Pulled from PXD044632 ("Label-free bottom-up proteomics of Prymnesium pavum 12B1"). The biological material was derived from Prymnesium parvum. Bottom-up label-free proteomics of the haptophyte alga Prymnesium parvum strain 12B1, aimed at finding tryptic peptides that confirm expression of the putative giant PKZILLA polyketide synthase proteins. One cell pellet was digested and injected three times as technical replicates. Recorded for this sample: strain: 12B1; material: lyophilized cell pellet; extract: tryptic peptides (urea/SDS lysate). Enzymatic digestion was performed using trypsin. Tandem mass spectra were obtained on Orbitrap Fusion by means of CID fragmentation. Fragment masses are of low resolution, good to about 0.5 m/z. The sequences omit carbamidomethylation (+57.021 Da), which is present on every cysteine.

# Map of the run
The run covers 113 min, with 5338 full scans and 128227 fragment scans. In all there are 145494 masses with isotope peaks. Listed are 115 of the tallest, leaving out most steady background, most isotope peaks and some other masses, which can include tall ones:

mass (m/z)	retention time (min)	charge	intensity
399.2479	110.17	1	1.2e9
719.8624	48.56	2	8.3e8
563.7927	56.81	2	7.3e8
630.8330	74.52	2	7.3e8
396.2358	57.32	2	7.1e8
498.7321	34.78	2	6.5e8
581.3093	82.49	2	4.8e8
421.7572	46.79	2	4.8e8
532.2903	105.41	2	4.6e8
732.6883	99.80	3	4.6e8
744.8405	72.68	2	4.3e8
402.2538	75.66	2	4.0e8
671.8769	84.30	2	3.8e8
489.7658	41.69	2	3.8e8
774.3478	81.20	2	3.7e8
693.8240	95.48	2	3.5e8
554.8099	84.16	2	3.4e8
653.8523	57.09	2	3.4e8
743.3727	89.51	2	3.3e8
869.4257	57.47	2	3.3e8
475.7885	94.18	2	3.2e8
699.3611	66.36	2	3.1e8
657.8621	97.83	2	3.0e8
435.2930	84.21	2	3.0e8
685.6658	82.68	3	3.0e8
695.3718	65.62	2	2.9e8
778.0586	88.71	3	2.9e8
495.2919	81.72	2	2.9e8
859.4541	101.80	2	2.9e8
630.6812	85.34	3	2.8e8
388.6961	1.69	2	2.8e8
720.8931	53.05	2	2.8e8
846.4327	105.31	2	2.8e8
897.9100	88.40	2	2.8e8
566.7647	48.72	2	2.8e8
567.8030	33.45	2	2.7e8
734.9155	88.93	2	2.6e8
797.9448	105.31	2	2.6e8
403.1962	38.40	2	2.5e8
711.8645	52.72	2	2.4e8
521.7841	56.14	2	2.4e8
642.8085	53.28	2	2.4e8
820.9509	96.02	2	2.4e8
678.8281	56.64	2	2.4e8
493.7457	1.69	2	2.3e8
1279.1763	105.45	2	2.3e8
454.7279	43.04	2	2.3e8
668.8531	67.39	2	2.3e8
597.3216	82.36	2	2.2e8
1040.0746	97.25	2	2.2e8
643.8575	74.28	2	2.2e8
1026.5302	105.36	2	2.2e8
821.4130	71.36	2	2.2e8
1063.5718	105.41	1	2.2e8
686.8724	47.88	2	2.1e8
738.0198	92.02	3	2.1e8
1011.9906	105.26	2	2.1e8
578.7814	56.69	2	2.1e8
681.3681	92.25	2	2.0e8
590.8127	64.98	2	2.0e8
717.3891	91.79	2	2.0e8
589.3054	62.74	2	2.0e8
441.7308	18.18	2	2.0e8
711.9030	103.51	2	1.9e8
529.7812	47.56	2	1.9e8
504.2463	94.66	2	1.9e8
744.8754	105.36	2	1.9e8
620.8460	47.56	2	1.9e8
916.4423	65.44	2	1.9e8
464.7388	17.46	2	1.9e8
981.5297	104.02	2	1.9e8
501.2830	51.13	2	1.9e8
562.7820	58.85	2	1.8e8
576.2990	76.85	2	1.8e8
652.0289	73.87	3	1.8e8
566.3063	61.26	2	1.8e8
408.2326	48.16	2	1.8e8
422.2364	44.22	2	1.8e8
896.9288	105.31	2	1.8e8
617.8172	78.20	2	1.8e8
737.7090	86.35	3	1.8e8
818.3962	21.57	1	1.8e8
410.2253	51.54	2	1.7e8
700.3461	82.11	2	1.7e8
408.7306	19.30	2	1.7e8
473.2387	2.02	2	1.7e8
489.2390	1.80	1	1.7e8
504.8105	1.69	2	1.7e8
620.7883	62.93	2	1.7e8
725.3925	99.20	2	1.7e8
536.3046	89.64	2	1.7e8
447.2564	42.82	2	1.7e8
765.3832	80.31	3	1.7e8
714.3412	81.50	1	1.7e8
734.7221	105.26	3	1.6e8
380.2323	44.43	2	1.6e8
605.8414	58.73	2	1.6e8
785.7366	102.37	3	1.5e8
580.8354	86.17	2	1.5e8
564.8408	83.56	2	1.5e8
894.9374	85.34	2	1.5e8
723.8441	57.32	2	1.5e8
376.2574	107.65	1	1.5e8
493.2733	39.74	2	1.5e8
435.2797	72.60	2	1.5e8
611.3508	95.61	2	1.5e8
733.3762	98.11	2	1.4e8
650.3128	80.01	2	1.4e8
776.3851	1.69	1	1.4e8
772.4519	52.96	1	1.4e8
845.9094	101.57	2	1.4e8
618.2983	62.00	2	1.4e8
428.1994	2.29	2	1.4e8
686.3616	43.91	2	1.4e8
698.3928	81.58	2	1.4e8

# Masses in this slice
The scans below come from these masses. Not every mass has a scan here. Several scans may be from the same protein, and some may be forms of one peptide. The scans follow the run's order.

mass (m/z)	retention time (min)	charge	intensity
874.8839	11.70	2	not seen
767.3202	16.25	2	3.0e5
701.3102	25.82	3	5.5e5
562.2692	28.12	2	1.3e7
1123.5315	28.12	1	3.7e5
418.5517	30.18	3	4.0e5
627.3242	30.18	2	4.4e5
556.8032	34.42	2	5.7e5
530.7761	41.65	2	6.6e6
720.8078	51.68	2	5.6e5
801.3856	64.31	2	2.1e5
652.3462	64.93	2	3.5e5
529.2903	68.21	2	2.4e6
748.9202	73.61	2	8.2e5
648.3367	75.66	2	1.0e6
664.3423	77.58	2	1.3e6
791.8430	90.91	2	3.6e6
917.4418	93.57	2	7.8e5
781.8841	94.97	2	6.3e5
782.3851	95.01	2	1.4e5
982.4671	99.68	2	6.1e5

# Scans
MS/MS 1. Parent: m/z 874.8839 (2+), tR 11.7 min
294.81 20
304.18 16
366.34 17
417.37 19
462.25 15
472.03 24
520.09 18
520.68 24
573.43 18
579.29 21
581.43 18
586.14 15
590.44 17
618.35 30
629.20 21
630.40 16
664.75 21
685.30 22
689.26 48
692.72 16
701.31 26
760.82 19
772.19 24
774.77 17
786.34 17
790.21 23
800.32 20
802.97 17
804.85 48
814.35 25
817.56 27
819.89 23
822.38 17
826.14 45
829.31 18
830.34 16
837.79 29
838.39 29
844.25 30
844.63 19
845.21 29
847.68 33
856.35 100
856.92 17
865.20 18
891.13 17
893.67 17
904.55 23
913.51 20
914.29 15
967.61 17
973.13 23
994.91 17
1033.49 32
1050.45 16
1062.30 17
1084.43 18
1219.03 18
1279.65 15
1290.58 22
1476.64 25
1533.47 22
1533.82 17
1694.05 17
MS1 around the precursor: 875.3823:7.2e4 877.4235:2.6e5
Ion assignments:
ion	m/z
y2 +ER	304.18
y6	689.26
y7 +Q	817.56
y8 +S	904.55
y9 +E	1033.49
y12 +AAD	1290.58
y14 +GE	1476.64
y15 +G	1533.47
y7-NH3	800.32
a7	573.43
First choice: SKGGEAADESQGQAEER [99%]
From: Bile salt export pump (AB1Y20_022868, A0AB34JDX3)

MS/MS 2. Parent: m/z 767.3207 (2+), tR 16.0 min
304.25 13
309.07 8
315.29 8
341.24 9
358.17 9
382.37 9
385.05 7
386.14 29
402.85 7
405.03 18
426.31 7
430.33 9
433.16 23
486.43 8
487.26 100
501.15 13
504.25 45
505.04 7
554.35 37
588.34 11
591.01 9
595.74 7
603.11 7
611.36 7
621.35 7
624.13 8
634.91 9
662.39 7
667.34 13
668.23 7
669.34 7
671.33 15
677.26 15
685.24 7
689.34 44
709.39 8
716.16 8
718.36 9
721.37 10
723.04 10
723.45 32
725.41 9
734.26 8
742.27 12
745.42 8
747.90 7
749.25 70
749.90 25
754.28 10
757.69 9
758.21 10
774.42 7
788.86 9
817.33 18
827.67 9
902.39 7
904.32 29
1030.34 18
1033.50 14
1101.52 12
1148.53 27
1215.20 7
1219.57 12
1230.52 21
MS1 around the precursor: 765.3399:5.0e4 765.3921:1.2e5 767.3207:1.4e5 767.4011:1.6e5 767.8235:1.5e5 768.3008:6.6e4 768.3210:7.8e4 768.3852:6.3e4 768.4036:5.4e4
Relative to scan 1, the neutral mass is about 215.13 Da lighter. The peaks in common include scan 1's y2, y6, y7, y8 and y9.
Ion assignments:
ion	m/z
y2 +ER	304.25
y3 +E	433.16
y4 +A	504.25
y6 +GQ	689.34
y7 +Q	817.33
y8 +S	904.32
y9 +E	1033.50
y10 +D	1148.53
y11 +A	1219.57
b5	386.14
b6 +D	501.15
b10	902.39
b11 +Q	1030.34
b12 +A	1101.52
b13 +E	1230.52
y4-NH3	487.26
y6-H2O	671.33
a5	358.17
prec-H2O²⁺	758.21
First choice: GGEAADESQGQAEER [99%]
From: Bile salt export pump (AB1Y20_022868, A0AB34JDX3)

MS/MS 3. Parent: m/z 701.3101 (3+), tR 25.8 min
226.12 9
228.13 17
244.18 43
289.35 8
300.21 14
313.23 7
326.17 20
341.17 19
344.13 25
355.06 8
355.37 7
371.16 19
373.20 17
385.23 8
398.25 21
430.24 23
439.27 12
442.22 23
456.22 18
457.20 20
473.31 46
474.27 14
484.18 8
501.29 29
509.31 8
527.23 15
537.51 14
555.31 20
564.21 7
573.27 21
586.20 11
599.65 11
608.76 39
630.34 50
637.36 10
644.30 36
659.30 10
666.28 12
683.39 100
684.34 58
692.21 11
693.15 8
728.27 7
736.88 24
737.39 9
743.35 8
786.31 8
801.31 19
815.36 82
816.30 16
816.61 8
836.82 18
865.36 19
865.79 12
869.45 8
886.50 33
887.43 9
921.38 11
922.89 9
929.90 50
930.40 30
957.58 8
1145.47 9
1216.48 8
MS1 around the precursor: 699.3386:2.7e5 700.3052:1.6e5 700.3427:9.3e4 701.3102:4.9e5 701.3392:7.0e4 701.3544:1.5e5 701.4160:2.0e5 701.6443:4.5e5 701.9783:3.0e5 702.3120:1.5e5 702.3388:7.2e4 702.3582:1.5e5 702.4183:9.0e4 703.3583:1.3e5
Ion assignments:
ion	m/z
y2 +PK	244.18
y3 +E	373.20
y4 +G	430.24
y5 +A	501.29
y6 +E	630.34
y8 +NA	815.36
y9 +A	886.50
y10 +A	957.58
y17²⁺	786.31
y20²⁺ +SEG	922.89
b13	1145.47
b13²⁺	573.27
b14 +A	1216.48
b14²⁺	608.76
b15²⁺ +A	644.30
b17²⁺ +NA	736.88
b18²⁺ +E	801.31
b19²⁺ +A	836.82
b20²⁺ +G	865.36
b21²⁺ +E	929.90
y7-H2O	683.39
y9-NH3	869.45
b5-H2O	456.22
b13-H2O²⁺	564.21
y7-H2O iso1	684.34
y8 iso1	816.30
y9 iso1	887.43
First choice: GAESEGGGGKEDAAANAEAGEPK [99%]
From: Translation initiation factor eIF2B subunit delta (AB1Y20_007105, A0AB34J0D1)

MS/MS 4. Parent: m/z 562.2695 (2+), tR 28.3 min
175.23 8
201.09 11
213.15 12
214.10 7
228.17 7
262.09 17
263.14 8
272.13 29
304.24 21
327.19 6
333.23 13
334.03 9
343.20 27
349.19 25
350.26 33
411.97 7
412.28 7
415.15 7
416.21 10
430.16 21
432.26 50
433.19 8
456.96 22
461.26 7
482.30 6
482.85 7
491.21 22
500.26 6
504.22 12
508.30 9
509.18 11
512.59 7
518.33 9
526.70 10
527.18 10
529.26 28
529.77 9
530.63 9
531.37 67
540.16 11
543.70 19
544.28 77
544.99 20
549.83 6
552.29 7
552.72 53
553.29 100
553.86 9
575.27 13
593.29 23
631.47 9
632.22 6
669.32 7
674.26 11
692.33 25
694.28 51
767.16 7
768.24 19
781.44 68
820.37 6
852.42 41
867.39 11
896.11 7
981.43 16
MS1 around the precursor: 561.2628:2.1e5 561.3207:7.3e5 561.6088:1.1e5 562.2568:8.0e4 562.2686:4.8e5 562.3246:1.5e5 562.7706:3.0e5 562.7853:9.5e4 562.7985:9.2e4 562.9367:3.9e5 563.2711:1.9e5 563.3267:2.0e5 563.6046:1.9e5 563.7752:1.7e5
Ion assignments:
ion	m/z
y1 +R	175.23
y2 +E	304.24
y3 +Q	432.26
y4 +V	531.37
y5 +Y	694.28
y6 +S	781.44
y7 +A	852.42
y8 +E	981.43
y8²⁺	491.21
b3 +AAE	272.13
b4 +A	343.20
b5 +S	430.16
b6 +Y	593.29
b7 +V	692.33
b8 +Q	820.37
y3-NH3	415.15
y8-H2O²⁺	482.30
b5-H2O	412.28
b6-H2O	575.27
b7-H2O	674.26
prec-H2O²⁺	553.29
y3 iso1	433.19
First choice: AAEASYVQER [99%]
From: Clathrin light chain (AB1Y20_006452, A0AB34IZU8)

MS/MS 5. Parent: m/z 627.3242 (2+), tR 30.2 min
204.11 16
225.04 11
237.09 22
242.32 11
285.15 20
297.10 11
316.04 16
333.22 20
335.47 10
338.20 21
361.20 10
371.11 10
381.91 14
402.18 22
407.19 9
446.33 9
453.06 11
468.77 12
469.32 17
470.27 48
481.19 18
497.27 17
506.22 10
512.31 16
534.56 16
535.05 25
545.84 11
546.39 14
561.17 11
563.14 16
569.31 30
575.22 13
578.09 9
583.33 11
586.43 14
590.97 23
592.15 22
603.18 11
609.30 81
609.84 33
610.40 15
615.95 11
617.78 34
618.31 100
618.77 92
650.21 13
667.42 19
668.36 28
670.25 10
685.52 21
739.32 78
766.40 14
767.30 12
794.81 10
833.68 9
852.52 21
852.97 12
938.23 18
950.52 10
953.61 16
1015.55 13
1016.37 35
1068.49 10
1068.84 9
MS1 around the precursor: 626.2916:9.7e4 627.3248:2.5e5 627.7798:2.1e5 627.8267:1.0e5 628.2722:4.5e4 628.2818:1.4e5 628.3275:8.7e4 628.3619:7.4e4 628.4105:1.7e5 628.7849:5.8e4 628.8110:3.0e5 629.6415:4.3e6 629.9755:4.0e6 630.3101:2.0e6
Ion assignments:
ion	m/z
y2 +GK	204.11
y3 +E	333.22
y4 +H	470.27
y5 +V	569.31
y6 +V	668.36
y7 +A	739.32
y8 +I	852.52
y9 +T	953.61
y10 +D	1068.49
y10²⁺	535.05
b4	402.18
b6 +IA	586.43
b7 +V	685.52
b5-H2O	497.27
b7-H2O	667.42
b8-H2O	766.40
prec-H2O²⁺	618.31
First choice: NADTIAVVHEGK [99%]
From: Bile salt export pump (AB1Y20_022868, A0AB34JDX3)

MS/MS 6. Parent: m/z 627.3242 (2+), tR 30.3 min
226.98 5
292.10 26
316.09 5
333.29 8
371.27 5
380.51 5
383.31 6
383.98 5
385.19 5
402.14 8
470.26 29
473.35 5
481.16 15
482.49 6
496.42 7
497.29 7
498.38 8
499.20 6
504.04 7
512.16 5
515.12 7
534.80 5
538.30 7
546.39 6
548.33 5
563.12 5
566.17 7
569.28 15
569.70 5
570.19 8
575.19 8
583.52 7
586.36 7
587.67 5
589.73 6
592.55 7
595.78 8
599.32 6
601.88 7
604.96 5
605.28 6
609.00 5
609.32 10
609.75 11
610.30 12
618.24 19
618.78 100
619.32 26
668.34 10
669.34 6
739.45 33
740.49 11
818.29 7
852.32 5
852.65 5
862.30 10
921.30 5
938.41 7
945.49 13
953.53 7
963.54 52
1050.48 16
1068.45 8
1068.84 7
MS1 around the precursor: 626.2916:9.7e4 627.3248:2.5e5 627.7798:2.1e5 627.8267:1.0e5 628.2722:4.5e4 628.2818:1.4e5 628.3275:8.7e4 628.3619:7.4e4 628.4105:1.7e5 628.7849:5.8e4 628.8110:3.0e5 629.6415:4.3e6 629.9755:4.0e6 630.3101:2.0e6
The same precursor as scan 5 and at about the same time. The peaks in common include scan 5's y3, y4, y5, y6, y7, y9, y10 and y10²⁺.
Ion assignments:
ion	m/z
y3 +EGK	333.29
y4 +H	470.26
y5 +V	569.28
y6 +V	668.34
y7 +A	739.45
y9 +TI	953.53
y10 +D	1068.45
y10²⁺	534.80
b4	402.14
b6 +IA	586.36
b10	1050.48
y3-NH3	316.09
b4-NH3	385.19
prec-H2O²⁺	618.78
y6 iso1	669.34
y7 iso1	740.49
First choice: NADTIAVVHEGK [99%]
From: Bile salt export pump (AB1Y20_022868, A0AB34JDX3)

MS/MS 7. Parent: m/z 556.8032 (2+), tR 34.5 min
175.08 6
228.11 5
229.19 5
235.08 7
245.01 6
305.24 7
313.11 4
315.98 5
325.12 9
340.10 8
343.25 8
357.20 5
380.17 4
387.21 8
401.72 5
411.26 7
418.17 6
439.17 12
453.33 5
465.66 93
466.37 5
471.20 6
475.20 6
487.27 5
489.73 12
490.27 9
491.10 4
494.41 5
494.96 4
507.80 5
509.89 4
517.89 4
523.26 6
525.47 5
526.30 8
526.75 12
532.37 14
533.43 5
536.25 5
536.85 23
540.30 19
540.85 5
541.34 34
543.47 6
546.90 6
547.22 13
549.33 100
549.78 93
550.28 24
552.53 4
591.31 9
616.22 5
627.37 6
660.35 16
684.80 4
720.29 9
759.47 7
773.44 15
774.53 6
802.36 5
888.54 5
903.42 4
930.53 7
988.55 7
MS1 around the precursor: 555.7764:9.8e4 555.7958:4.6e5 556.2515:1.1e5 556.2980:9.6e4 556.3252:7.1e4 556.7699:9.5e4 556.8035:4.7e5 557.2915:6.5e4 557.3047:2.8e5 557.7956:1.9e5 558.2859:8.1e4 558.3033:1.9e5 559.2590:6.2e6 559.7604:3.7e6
Ion assignments: -
First choice: unknown

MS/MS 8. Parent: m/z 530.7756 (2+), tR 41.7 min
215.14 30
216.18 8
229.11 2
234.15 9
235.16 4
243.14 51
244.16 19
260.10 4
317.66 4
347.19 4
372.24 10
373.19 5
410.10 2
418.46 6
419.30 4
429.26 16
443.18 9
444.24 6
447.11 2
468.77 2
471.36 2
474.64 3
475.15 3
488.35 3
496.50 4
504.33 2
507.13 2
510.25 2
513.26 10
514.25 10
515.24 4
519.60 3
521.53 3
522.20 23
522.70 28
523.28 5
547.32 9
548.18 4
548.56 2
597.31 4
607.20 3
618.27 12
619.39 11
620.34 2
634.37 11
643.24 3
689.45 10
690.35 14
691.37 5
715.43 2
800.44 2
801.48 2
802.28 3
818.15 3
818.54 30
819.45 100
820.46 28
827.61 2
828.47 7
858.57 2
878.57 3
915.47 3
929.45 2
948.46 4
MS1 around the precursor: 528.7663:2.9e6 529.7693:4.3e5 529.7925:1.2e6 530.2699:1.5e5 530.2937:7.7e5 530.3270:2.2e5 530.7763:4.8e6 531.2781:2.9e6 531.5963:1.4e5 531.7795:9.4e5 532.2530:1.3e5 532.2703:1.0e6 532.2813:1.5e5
Ion assignments:
ion	m/z
y2 +SK	234.15
y3 +L	347.19
y4 +A	418.46
y5 +E	547.32
y6 +A	618.27
y7 +A	689.45
y8 +E	818.54
b2 +LE	243.14
b3 +E	372.24
b4 +A	443.18
b5 +A	514.25
b6 +E	643.24
b8 +AL	827.61
y8-H2O	800.44
y9-H2O	929.45
a2	215.14
b5 iso1	515.24
y5 iso1	548.18
First choice: LEEAAEALSK [99%]
From: Clathrin light chain (AB1Y20_006452, A0AB34IZU8)

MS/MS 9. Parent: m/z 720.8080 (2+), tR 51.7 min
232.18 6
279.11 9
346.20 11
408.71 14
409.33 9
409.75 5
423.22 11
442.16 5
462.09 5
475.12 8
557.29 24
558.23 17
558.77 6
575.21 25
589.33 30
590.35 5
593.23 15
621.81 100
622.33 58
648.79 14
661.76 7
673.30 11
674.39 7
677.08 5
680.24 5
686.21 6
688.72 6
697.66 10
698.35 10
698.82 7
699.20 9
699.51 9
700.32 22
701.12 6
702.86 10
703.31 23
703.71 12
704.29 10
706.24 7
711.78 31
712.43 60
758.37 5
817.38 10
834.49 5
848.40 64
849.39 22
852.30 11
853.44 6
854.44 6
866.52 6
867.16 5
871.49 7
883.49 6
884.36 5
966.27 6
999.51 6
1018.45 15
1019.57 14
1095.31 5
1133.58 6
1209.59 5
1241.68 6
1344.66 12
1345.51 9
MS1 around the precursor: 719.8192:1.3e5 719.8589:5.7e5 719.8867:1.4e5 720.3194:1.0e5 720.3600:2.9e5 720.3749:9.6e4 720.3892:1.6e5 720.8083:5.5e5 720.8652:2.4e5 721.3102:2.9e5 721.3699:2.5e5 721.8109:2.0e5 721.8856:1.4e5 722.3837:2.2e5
Ion assignments:
ion	m/z
y2 +GR	232.18
y3 +N	346.20
y4 +E	475.12
y5 +N	589.33
y7 +MQ	848.40
y9 +GL	1018.45
y10 +D	1133.58
y11²⁺ +Y	648.79
b4	423.22
b6 +GL	593.23
b8 +MQ	852.30
b9 +N	966.27
b11 +EN	1209.59
y6-NH3	700.32
b5-H2O	462.09
b6-H2O	575.21
b7-H2O	706.24
b8-H2O	834.49
prec-H2O²⁺	711.78
y5 iso1	590.35
y6-NH3 iso1	701.12
y7 iso1	849.39
b8 iso1	853.44
First choice: GSYDGLMQNENGR [99%]
From: Bile salt export pump (AB1Y20_022868, A0AB34JDX3)

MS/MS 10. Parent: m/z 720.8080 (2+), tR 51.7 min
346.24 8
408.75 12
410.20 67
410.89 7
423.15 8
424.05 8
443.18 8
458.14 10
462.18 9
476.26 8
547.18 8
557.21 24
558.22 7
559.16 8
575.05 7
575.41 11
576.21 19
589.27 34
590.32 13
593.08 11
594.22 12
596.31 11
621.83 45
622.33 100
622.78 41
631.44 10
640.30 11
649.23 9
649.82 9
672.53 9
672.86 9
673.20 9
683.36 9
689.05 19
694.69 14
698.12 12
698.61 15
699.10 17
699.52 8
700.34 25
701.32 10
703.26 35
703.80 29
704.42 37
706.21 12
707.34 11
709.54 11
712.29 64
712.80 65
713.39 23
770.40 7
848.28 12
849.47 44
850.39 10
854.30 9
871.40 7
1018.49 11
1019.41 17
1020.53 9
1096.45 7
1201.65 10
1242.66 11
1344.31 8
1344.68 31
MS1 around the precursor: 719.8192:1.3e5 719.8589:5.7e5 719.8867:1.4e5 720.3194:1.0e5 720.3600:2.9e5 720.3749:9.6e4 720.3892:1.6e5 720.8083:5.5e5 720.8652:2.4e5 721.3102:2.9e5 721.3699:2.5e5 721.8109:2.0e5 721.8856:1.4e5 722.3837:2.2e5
Same precursor as scan 9 and at about the same time. The peaks in common include scan 9's b4, b6, y3, y5, y7 and y9.
Ion assignments:
ion	m/z
y3 +NGR	346.24
y5 +NE	589.27
y7 +MQ	848.28
y9 +GL	1018.49
b4	423.15
b6 +GL	593.08
y4-NH3	458.14
y6-NH3	700.34
b5-H2O	462.18
b6-H2O	575.05
b7-H2O	706.21
prec-H2O²⁺	712.29
y5 iso1	590.32
y6-NH3 iso1	701.32
First choice: GSYDGLMQNENGR [90%]
From: Bile salt export pump (AB1Y20_022868, A0AB34JDX3)

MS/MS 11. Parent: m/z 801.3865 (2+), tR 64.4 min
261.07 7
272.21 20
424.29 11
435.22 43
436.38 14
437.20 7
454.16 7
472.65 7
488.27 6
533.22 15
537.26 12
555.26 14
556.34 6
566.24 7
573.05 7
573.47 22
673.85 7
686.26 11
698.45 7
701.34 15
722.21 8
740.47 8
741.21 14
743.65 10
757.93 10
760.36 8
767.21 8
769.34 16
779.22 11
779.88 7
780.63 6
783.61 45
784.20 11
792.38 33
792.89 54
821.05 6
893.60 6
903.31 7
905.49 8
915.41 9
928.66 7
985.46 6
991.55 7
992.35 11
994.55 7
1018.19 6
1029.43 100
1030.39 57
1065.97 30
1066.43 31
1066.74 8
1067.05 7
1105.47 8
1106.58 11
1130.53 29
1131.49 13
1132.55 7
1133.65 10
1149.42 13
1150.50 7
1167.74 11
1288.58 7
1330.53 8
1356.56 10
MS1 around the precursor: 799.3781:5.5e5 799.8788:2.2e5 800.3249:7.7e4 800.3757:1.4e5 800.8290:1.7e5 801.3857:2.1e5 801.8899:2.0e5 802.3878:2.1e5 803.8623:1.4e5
Ion assignments:
ion	m/z
y5	533.22
y11	1029.43
y12 +T	1130.53
y14 +SA	1288.58
y15²⁺ +L	701.34
y16²⁺ +L	757.93
b6	573.47
y10-NH3	915.41
b5-H2O	454.16
b6-H2O	555.26
prec-H2O²⁺	792.38
b6-H2O iso1	556.34
y11 iso1	1030.39
y12 iso1	1131.49
First choice: SLLSATPGGEGVGGDER [90%]
From: RCC1-like domain-containing protein (AB1Y20_010894, A0AB34ISP7)

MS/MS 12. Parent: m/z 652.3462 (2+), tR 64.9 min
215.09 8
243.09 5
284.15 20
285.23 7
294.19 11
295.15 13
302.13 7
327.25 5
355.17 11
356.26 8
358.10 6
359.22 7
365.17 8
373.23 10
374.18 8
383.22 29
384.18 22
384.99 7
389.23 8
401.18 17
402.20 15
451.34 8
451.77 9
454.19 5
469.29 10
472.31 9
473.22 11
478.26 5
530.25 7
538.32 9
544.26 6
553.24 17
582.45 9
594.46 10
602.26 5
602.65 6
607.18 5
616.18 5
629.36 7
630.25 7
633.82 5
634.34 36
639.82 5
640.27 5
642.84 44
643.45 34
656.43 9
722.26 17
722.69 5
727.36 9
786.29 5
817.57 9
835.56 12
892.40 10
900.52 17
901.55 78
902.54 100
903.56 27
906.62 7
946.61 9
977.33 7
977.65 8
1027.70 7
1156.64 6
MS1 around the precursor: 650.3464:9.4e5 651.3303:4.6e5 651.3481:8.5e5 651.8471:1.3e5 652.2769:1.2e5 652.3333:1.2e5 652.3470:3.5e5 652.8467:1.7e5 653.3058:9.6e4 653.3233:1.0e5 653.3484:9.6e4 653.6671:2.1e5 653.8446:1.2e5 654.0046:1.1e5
Ion assignments:
ion	m/z
y3 +M[Oxidation]AK	365.17
y4 +I	478.26
y5 +E	607.18
y6 +D	722.26
y7 +L	835.56
y8 +A	906.62
y9 +A	977.65
y10²⁺ +Q	553.24
b3 +VVQ	327.25
b5 +AA	469.29
b6 +L	582.45
b5-H2O	451.34
prec-H2O²⁺	643.45
First choice: VVQAALDEIM[Oxidation]AK [99%]
From: Bile salt export pump (AB1Y20_022868, A0AB34JDX3)

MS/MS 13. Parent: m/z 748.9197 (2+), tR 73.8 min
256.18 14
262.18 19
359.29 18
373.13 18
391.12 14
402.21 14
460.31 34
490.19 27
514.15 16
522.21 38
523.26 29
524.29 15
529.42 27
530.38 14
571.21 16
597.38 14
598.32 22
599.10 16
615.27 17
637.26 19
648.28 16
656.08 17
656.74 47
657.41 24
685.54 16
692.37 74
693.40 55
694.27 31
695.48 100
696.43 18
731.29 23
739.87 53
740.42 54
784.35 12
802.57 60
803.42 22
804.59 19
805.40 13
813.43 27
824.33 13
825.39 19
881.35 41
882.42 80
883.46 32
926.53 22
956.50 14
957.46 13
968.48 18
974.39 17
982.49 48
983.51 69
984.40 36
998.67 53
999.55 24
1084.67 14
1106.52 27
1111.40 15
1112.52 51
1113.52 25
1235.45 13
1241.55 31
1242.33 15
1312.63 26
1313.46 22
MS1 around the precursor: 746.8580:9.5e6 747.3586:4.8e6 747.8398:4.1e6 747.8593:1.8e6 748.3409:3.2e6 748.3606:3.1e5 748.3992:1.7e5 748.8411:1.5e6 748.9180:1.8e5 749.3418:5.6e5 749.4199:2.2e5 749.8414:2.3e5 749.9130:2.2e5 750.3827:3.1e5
Ion assignments:
ion	m/z
y2 +SR	262.18
y3 +P	359.29
y4 +T	460.31
y9	998.67
prec-H2O²⁺	739.87
y9 iso1	999.55
First choice: GTVLQPLQTVTPSR [50%]
From: PDZ domain-containing protein (AB1Y20_002533, A0AB34JBL6), if the peptide is right

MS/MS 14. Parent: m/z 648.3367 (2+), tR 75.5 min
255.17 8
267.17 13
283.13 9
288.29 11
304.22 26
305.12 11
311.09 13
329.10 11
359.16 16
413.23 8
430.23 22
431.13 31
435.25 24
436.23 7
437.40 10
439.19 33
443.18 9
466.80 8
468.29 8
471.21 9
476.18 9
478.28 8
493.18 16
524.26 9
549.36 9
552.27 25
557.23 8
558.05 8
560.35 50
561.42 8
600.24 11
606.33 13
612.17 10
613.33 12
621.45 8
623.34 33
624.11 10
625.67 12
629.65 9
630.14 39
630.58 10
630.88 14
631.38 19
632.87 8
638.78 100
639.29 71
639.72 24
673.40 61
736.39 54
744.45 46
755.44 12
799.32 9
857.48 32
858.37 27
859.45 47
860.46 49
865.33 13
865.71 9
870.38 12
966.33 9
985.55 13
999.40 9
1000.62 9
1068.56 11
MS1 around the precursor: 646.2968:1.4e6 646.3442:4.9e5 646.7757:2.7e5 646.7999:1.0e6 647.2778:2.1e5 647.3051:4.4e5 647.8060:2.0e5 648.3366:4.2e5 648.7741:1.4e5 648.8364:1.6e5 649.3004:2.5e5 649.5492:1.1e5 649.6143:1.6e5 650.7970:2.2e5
Ion assignments:
ion	m/z
y3 +QQR	431.13
y4 +E	560.35
y5 +L	673.40
y6 +A	744.45
y7 +L	857.48
y8 +Q	985.55
b2 +FY	311.09
b3 +Q	439.19
b4 +L	552.27
b5 +A	623.34
b6 +L	736.39
b7 +E	865.33
y3-H2O	413.23
b5-NH3	606.33
a2	283.13
a4	524.26
prec-H2O²⁺	639.29
y4 iso1	561.42
First choice: FYQLALEQQR [99%]
From: Bile salt export pump (AB1Y20_022868, A0AB34JDX3)

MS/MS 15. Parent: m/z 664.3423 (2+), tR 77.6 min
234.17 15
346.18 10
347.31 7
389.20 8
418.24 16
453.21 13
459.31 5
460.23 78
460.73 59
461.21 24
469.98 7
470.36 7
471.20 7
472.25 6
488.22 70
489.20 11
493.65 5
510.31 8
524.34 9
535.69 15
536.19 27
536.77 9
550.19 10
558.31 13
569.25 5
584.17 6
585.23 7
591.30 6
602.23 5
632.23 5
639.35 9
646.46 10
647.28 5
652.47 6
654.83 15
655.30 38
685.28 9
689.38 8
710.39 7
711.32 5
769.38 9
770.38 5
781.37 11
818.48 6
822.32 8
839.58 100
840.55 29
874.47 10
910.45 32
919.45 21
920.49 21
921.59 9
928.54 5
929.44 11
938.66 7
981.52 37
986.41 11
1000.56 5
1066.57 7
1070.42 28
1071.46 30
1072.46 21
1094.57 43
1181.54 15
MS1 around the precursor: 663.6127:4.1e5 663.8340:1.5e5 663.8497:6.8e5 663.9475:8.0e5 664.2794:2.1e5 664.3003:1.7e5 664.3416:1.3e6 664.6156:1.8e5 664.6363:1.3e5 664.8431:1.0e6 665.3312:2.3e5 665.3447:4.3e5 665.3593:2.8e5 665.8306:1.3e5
Compared with scan 8, this peptide measures about 267.13 Da heavier. Shared peaks include scan 8's y2, y4, y7 and y8. Shifted by that mass: that scan's b2 to 510.31 (b4 here), b3 to 639.35 (b5 here), b4 to 710.39 (b6 here), b5 to 781.37 (b7 here), b6 to 910.45 (b8 here).
Ion assignments:
ion	m/z
y2 +SK	234.17
y4 +AL	418.24
y7 +AAE	689.38
y8 +E	818.48
b4	510.31
b5 +E	639.35
b6 +A	710.39
b7 +A	781.37
b8 +E	910.45
b9 +A	981.52
b10 +L	1094.57
b11 +S	1181.54
b11²⁺	591.30
y9-H2O	929.44
a10	1066.57
prec-H2O²⁺	655.30
First choice: [Gln->pyro-Glu]-QRLEEAAEALSK [95%]
From: Clathrin light chain (AB1Y20_006452, A0AB34IZU8)

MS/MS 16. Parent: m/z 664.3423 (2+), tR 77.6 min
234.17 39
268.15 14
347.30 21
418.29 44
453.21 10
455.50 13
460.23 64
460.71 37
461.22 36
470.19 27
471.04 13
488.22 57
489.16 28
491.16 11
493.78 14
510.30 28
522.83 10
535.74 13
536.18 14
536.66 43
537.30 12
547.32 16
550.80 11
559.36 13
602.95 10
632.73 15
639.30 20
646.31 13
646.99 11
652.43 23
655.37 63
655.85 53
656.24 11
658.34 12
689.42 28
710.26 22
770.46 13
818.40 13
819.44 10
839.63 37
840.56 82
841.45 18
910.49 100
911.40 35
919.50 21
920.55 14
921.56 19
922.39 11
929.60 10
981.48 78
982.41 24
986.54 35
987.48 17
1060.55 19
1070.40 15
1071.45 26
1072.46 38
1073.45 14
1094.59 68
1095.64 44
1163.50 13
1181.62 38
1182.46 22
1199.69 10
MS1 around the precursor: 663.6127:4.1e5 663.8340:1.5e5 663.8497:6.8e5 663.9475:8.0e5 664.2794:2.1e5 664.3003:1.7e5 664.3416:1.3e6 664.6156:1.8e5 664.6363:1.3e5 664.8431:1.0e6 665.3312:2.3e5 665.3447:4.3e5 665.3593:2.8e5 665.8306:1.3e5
Same precursor as scan 15 and at about the same time. The peaks in common include scan 15's b8, b9, b10, b11, y2, y4, y7 and y8.
Ion assignments:
ion	m/z
y2 +SK	234.17
y3 +L	347.30
y4 +A	418.29
y5 +E	547.32
y7 +AA	689.42
y8 +E	818.40
y10 +LE	1060.55
b2 +[Gln->pyro-Glu]-QR	268.15
b4 +LE	510.30
b5 +E	639.30
b6 +A	710.26
b8 +AE	910.49
b9 +A	981.48
b10 +L	1094.59
b11 +S	1181.62
y11-NH3	1199.69
b11-H2O	1163.50
prec-H2O²⁺	655.37
b8 iso1	911.40
b9 iso1	982.41
b10 iso1	1095.64
b11 iso1	1182.46
First choice: [Gln->pyro-Glu]-QRLEEAAEALSK [99%]
From: Clathrin light chain (AB1Y20_006452, A0AB34IZU8)

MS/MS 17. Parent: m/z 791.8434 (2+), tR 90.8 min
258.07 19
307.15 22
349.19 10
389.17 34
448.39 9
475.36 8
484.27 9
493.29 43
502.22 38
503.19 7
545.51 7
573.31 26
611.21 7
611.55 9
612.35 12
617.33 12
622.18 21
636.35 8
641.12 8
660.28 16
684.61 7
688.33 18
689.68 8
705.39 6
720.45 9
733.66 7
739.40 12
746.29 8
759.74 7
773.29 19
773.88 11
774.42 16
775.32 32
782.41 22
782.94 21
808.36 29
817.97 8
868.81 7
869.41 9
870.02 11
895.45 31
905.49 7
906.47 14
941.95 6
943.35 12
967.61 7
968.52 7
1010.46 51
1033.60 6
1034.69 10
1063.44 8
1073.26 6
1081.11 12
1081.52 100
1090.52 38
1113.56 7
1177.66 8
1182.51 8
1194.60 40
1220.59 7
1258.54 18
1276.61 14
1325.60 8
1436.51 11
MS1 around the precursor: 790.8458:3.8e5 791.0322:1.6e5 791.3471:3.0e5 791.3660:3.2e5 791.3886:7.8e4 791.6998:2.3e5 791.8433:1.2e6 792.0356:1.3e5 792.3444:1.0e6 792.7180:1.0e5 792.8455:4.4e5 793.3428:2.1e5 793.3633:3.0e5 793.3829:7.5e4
Ion assignments:
ion	m/z
y2 +CK	307.15
y4 +SV	493.29
y5 +E	622.18
y6 +W	808.36
y7 +S	895.45
y7²⁺	448.39
y8 +D	1010.46
y9 +A	1081.52
y10 +I	1194.60
y11 +M	1325.60
b3 +DAA	258.07
b4 +M	389.17
b5 +I	502.22
b6 +A	573.31
b7 +D	688.33
b8 +S	775.32
b10 +WE	1090.52
b12 +SV	1276.61
b13 +C	1436.51
y4-H2O	475.36
y9-H2O	1063.44
b5-H2O	484.27
b9-H2O	943.35
b12-H2O	1258.54
prec-H2O²⁺	782.94
b5 iso1	503.19
First choice: DAAMIADSWESVCK [99%]
From: Clathrin light chain (AB1Y20_006452, A0AB34IZU8)

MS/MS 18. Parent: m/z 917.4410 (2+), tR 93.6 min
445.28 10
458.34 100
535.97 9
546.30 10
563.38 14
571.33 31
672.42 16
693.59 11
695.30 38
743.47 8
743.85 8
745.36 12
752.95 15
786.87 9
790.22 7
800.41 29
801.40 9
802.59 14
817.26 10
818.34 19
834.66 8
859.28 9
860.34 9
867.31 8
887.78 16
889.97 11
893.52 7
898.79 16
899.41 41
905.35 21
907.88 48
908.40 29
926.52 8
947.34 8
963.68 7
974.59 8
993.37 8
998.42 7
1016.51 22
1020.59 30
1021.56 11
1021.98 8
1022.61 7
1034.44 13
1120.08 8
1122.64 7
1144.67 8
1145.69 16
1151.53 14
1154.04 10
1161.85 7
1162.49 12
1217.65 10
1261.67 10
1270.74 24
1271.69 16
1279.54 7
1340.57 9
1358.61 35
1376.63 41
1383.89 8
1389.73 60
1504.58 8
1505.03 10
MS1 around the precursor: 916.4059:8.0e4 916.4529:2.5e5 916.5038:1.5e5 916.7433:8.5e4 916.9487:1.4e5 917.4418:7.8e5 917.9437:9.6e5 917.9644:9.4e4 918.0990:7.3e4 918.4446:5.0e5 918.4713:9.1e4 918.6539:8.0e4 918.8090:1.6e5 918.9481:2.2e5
Ion assignments:
ion	m/z
y4	458.34
y5 +L	571.33
y6 +T	672.42
y7 +A	743.47
y10 +ESG	1016.51
y11 +E	1145.69
y13 +PF	1389.73
y13²⁺	695.30
y14²⁺ +D	752.95
b4	445.28
b7 +PFE	818.34
b8 +E	947.34
b9 +S	1034.44
b11 +GA	1162.49
b13 +TL	1376.63
y10-H2O	998.42
b11-H2O	1144.67
b13-H2O	1358.61
b7-H2O or y8	800.41
prec-H2O²⁺	908.40
First choice: SEIDPFEESGATLPSVR [99%]
From: Bile salt export pump (AB1Y20_022868, A0AB34JDX3)

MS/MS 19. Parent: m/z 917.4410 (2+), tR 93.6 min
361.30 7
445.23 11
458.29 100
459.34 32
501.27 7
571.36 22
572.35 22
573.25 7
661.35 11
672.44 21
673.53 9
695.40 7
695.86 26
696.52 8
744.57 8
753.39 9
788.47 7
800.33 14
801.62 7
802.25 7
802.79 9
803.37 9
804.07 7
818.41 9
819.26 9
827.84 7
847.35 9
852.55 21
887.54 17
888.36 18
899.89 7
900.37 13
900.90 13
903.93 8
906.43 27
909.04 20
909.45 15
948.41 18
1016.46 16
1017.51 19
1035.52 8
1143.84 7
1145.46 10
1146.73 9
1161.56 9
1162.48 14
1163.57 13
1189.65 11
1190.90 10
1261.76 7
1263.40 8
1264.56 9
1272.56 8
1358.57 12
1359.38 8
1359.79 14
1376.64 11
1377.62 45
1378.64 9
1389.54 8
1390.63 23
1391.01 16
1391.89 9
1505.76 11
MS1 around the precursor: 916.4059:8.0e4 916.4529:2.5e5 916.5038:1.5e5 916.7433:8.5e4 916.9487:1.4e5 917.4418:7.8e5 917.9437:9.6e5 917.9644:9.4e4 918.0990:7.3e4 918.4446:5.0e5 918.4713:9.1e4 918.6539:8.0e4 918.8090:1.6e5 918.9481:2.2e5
Same precursor as scan 18 and at about the same time. Recurring here: that scan's b4, b7, b11, b13, y4, y5, y6 and y13²⁺.
Ion assignments:
ion	m/z
y3 +SVR	361.30
y4 +P	458.29
y5 +L	571.36
y6 +T	672.44
y9 +SGA	887.54
y13²⁺	695.40
b4	445.23
b7 +PFE	818.41
b11	1162.48
b12 +T	1263.40
b13 +L	1376.64
b13-H2O	1358.57
a6	661.35
b7-H2O or y8	800.33
y10 or b9-H2O	1016.46
y11 or b11-NH3	1145.46
y4 iso1	459.34
y6 iso1	673.53
b11 iso1	1163.57
b13-H2O iso1	1359.38
First choice: SEIDPFEESGATLPSVR [99%]
From: Bile salt export pump (AB1Y20_022868, A0AB34JDX3)

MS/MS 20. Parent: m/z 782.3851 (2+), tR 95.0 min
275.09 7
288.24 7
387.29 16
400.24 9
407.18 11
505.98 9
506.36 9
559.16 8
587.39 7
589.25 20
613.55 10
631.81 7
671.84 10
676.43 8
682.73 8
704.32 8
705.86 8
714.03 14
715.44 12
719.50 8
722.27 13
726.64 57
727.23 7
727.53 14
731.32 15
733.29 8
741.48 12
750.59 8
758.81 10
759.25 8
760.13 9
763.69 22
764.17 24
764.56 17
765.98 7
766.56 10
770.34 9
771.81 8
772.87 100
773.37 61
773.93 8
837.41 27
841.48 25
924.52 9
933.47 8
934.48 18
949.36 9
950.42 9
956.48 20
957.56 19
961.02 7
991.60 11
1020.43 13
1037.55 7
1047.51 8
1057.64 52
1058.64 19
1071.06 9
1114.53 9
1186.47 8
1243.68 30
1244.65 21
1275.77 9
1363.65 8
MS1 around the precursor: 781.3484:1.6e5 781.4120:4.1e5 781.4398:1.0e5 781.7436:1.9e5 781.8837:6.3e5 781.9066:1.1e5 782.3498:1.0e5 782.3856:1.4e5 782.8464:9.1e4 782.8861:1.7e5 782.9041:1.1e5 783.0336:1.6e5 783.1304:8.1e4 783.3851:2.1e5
Ion assignments:
ion	m/z
y2 +LR	288.24
y3 +V	387.29
y6 +PLE	726.64
y7 +D	841.48
y8 +D	956.48
y9 +T	1057.64
y11 +GE	1243.68
y12²⁺ +V	671.84
b5	506.36
b7 +TD	722.27
b8 +D	837.41
b9 +P	934.48
b10 +L	1047.51
b12 +EV	1275.77
y11-H2O²⁺	613.55
b6-H2O	589.25
b7-H2O	704.32
prec-H2O²⁺	772.87
y9 iso1	1058.64
y11 iso1	1244.65
First choice: YGVGETDDPLEVLR selected as M+1 [99%]
From: shikimate kinase (AB1Y20_000688, A0AB34K8V7)

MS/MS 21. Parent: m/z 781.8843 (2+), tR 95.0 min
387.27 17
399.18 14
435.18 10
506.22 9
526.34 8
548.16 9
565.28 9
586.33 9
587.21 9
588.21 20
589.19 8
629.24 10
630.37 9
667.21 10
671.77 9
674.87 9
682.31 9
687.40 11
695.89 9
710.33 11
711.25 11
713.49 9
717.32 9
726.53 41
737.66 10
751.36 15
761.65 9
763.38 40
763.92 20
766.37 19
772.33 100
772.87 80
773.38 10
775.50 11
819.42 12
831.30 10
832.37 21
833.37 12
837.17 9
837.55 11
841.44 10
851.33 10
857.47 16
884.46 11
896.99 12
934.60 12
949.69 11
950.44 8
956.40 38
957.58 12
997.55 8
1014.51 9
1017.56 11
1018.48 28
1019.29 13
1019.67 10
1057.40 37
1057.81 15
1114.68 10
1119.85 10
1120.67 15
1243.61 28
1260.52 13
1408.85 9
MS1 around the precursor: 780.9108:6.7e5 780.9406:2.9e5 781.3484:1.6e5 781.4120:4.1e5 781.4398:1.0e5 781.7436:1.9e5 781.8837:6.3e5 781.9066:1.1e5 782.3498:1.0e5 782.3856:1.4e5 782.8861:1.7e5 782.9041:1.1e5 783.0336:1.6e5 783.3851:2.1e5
Ion assignments:
ion	m/z
y3 +VLR	387.27
y5 +LE	629.24
y6 +P	726.53
y7 +D	841.44
y8 +D	956.40
y9 +T	1057.40
y11 +GE	1243.61
b5	506.22
b8 +TDD	837.17
prec-H2O²⁺	772.87
y8 iso1	957.58
First choice: YGVGETDDPLEVLR [99%]
From: shikimate kinase (AB1Y20_000688, A0AB34K8V7)

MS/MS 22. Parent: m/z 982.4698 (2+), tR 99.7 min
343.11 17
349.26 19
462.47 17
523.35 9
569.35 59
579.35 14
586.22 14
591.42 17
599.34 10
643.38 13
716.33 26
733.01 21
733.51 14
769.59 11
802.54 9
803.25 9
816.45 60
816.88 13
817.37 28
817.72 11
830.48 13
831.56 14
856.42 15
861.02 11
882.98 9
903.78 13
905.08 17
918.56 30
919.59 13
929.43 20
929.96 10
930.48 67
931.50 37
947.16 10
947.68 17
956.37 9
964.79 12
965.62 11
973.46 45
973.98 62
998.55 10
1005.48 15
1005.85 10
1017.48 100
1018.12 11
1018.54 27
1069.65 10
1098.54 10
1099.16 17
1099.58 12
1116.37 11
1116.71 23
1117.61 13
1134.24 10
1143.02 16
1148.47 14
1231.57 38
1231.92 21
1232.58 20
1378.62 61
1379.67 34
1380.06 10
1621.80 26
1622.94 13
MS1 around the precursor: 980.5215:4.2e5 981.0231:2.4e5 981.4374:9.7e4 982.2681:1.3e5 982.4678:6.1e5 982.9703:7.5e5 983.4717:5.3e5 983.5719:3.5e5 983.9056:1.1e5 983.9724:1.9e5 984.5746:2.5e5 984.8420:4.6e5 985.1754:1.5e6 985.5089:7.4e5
Ion assignments:
ion	m/z
y3 +TTK	349.26
y4 +L	462.47
y5 +E	591.42
y7 +PQ	816.45
y8 +N	930.48
y9 +S	1017.48
y10 +V	1116.71
y11 +D	1231.57
y12 +F	1378.62
y14 +GW	1621.80
y15²⁺ +V	861.02
y16²⁺ +D	918.56
b3 +QDV	343.11
b5 +GW	586.22
b6 +F	733.51
b10	1148.47
y10-H2O	1098.54
y10-NH3	1099.58
b5-NH3	569.35
b6-NH3	716.33
b7-H2O	830.48
b8-H2O	929.43
prec-H2O²⁺	973.46
y8 iso1	931.50
y10 iso1	1117.61
y12 iso1	1379.67
y14 iso1	1622.94
First choice: QDVGWFDVSNPQELTTK [99%]
From: Bile salt export pump (AB1Y20_022868, A0AB34JDX3)

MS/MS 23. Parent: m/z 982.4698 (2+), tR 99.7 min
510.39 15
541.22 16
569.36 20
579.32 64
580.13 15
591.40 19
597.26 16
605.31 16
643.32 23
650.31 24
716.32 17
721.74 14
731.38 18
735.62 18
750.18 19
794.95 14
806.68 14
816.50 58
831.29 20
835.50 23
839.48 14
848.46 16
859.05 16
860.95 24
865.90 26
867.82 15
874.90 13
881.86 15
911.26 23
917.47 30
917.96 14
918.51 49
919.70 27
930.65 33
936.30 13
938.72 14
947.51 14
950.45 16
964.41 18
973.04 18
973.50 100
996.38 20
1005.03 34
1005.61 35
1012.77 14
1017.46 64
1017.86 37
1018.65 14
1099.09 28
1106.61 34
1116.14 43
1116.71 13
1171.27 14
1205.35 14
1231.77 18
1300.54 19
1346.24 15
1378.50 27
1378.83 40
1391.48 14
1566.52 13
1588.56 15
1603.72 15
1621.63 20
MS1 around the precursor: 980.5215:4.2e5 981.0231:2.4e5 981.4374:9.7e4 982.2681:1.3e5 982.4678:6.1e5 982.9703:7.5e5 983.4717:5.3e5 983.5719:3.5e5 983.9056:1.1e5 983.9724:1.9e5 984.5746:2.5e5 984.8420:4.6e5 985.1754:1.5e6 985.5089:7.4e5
Same precursor as scan 22 and at about the same time. Recurring here: scan 22's y8, y9, y10, y11, y12, y14, y15²⁺ and y16²⁺.
Ion assignments:
ion	m/z
y5	591.40
y7 +PQ	816.50
y8 +N	930.65
y9 +S	1017.46
y10 +V	1116.71
y11 +D	1231.77
y12 +F	1378.83
y14 +GW	1621.63
y15²⁺ +V	860.95
y16²⁺ +D	918.51
b7	848.46
b8 +V	947.51
y14-H2O	1603.72
b5-NH3	569.36
b6-NH3	716.32
b7-NH3	831.29
prec-H2O²⁺	973.50
First choice: QDVGWFDVSNPQELTTK [99%]
From: Bile salt export pump (AB1Y20_022868, A0AB34JDX3)

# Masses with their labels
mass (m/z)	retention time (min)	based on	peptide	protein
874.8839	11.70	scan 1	SKGGEAADESQGQAEER	Bile salt export pump (A0AB34JDX3)
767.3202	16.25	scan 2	GGEAADESQGQAEER	Bile salt export pump (A0AB34JDX3)
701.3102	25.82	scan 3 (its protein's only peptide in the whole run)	GAESEGGGGKEDAAANAEAGEPK	Translation initiation factor eIF2B subunit delta (A0AB34J0D1) (rests on one peptide)
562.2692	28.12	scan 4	AAEASYVQER	Clathrin light chain (A0AB34IZU8)
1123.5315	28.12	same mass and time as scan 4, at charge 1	AAEASYVQER	Clathrin light chain (A0AB34IZU8)
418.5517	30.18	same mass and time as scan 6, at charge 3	NADTIAVVHEGK	Bile salt export pump (A0AB34JDX3)
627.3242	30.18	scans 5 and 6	NADTIAVVHEGK	Bile salt export pump (A0AB34JDX3)
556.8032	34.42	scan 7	unassigned	-
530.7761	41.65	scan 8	LEEAAEALSK	Clathrin light chain (A0AB34IZU8)
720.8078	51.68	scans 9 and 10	GSYDGLMQNENGR	Bile salt export pump (A0AB34JDX3)
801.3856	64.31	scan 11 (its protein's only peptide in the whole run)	SLLSATPGGEGVGGDER	RCC1-like domain-containing protein (A0AB34ISP7) (rests on one peptide)
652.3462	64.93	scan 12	VVQAALDEIM[Oxidation]AK	Bile salt export pump (A0AB34JDX3)
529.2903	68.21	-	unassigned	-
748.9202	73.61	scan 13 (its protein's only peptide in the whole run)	GTVLQPLQTVTPSR (only a guess)	PDZ domain-containing protein (A0AB34JBL6), if the peptide is right (rests on one peptide)
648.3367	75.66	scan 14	FYQLALEQQR	Bile salt export pump (A0AB34JDX3)
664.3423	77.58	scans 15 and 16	[Gln->pyro-Glu]-QRLEEAAEALSK	Clathrin light chain (A0AB34IZU8)
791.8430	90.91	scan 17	DAAMIADSWESVCK	Clathrin light chain (A0AB34IZU8)
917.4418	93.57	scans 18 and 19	SEIDPFEESGATLPSVR	Bile salt export pump (A0AB34JDX3)
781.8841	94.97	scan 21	YGVGETDDPLEVLR	shikimate kinase (A0AB34K8V7)
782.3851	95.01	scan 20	YGVGETDDPLEVLR selected as M+1	shikimate kinase (A0AB34K8V7)
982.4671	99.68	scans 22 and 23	QDVGWFDVSNPQELTTK	Bile salt export pump (A0AB34JDX3)

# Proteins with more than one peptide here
- Scans 1, 2, 5, 6, 9, 10, 12, 14, 18, 19, 22 and 23: 8 peptides of Bile salt export pump (AB1Y20_022868, A0AB34JDX3). These scans cover residues 112-128, 427-443, 623-634, 651-662, 667-689 and 964-980 of its 1364 residues.
- Scans 4, 8, 15, 16 and 17: 4 peptides of Clathrin light chain (AB1Y20_006452, A0AB34IZU8). These scans cover residues 148-159 and 177-200 of its 229 residues.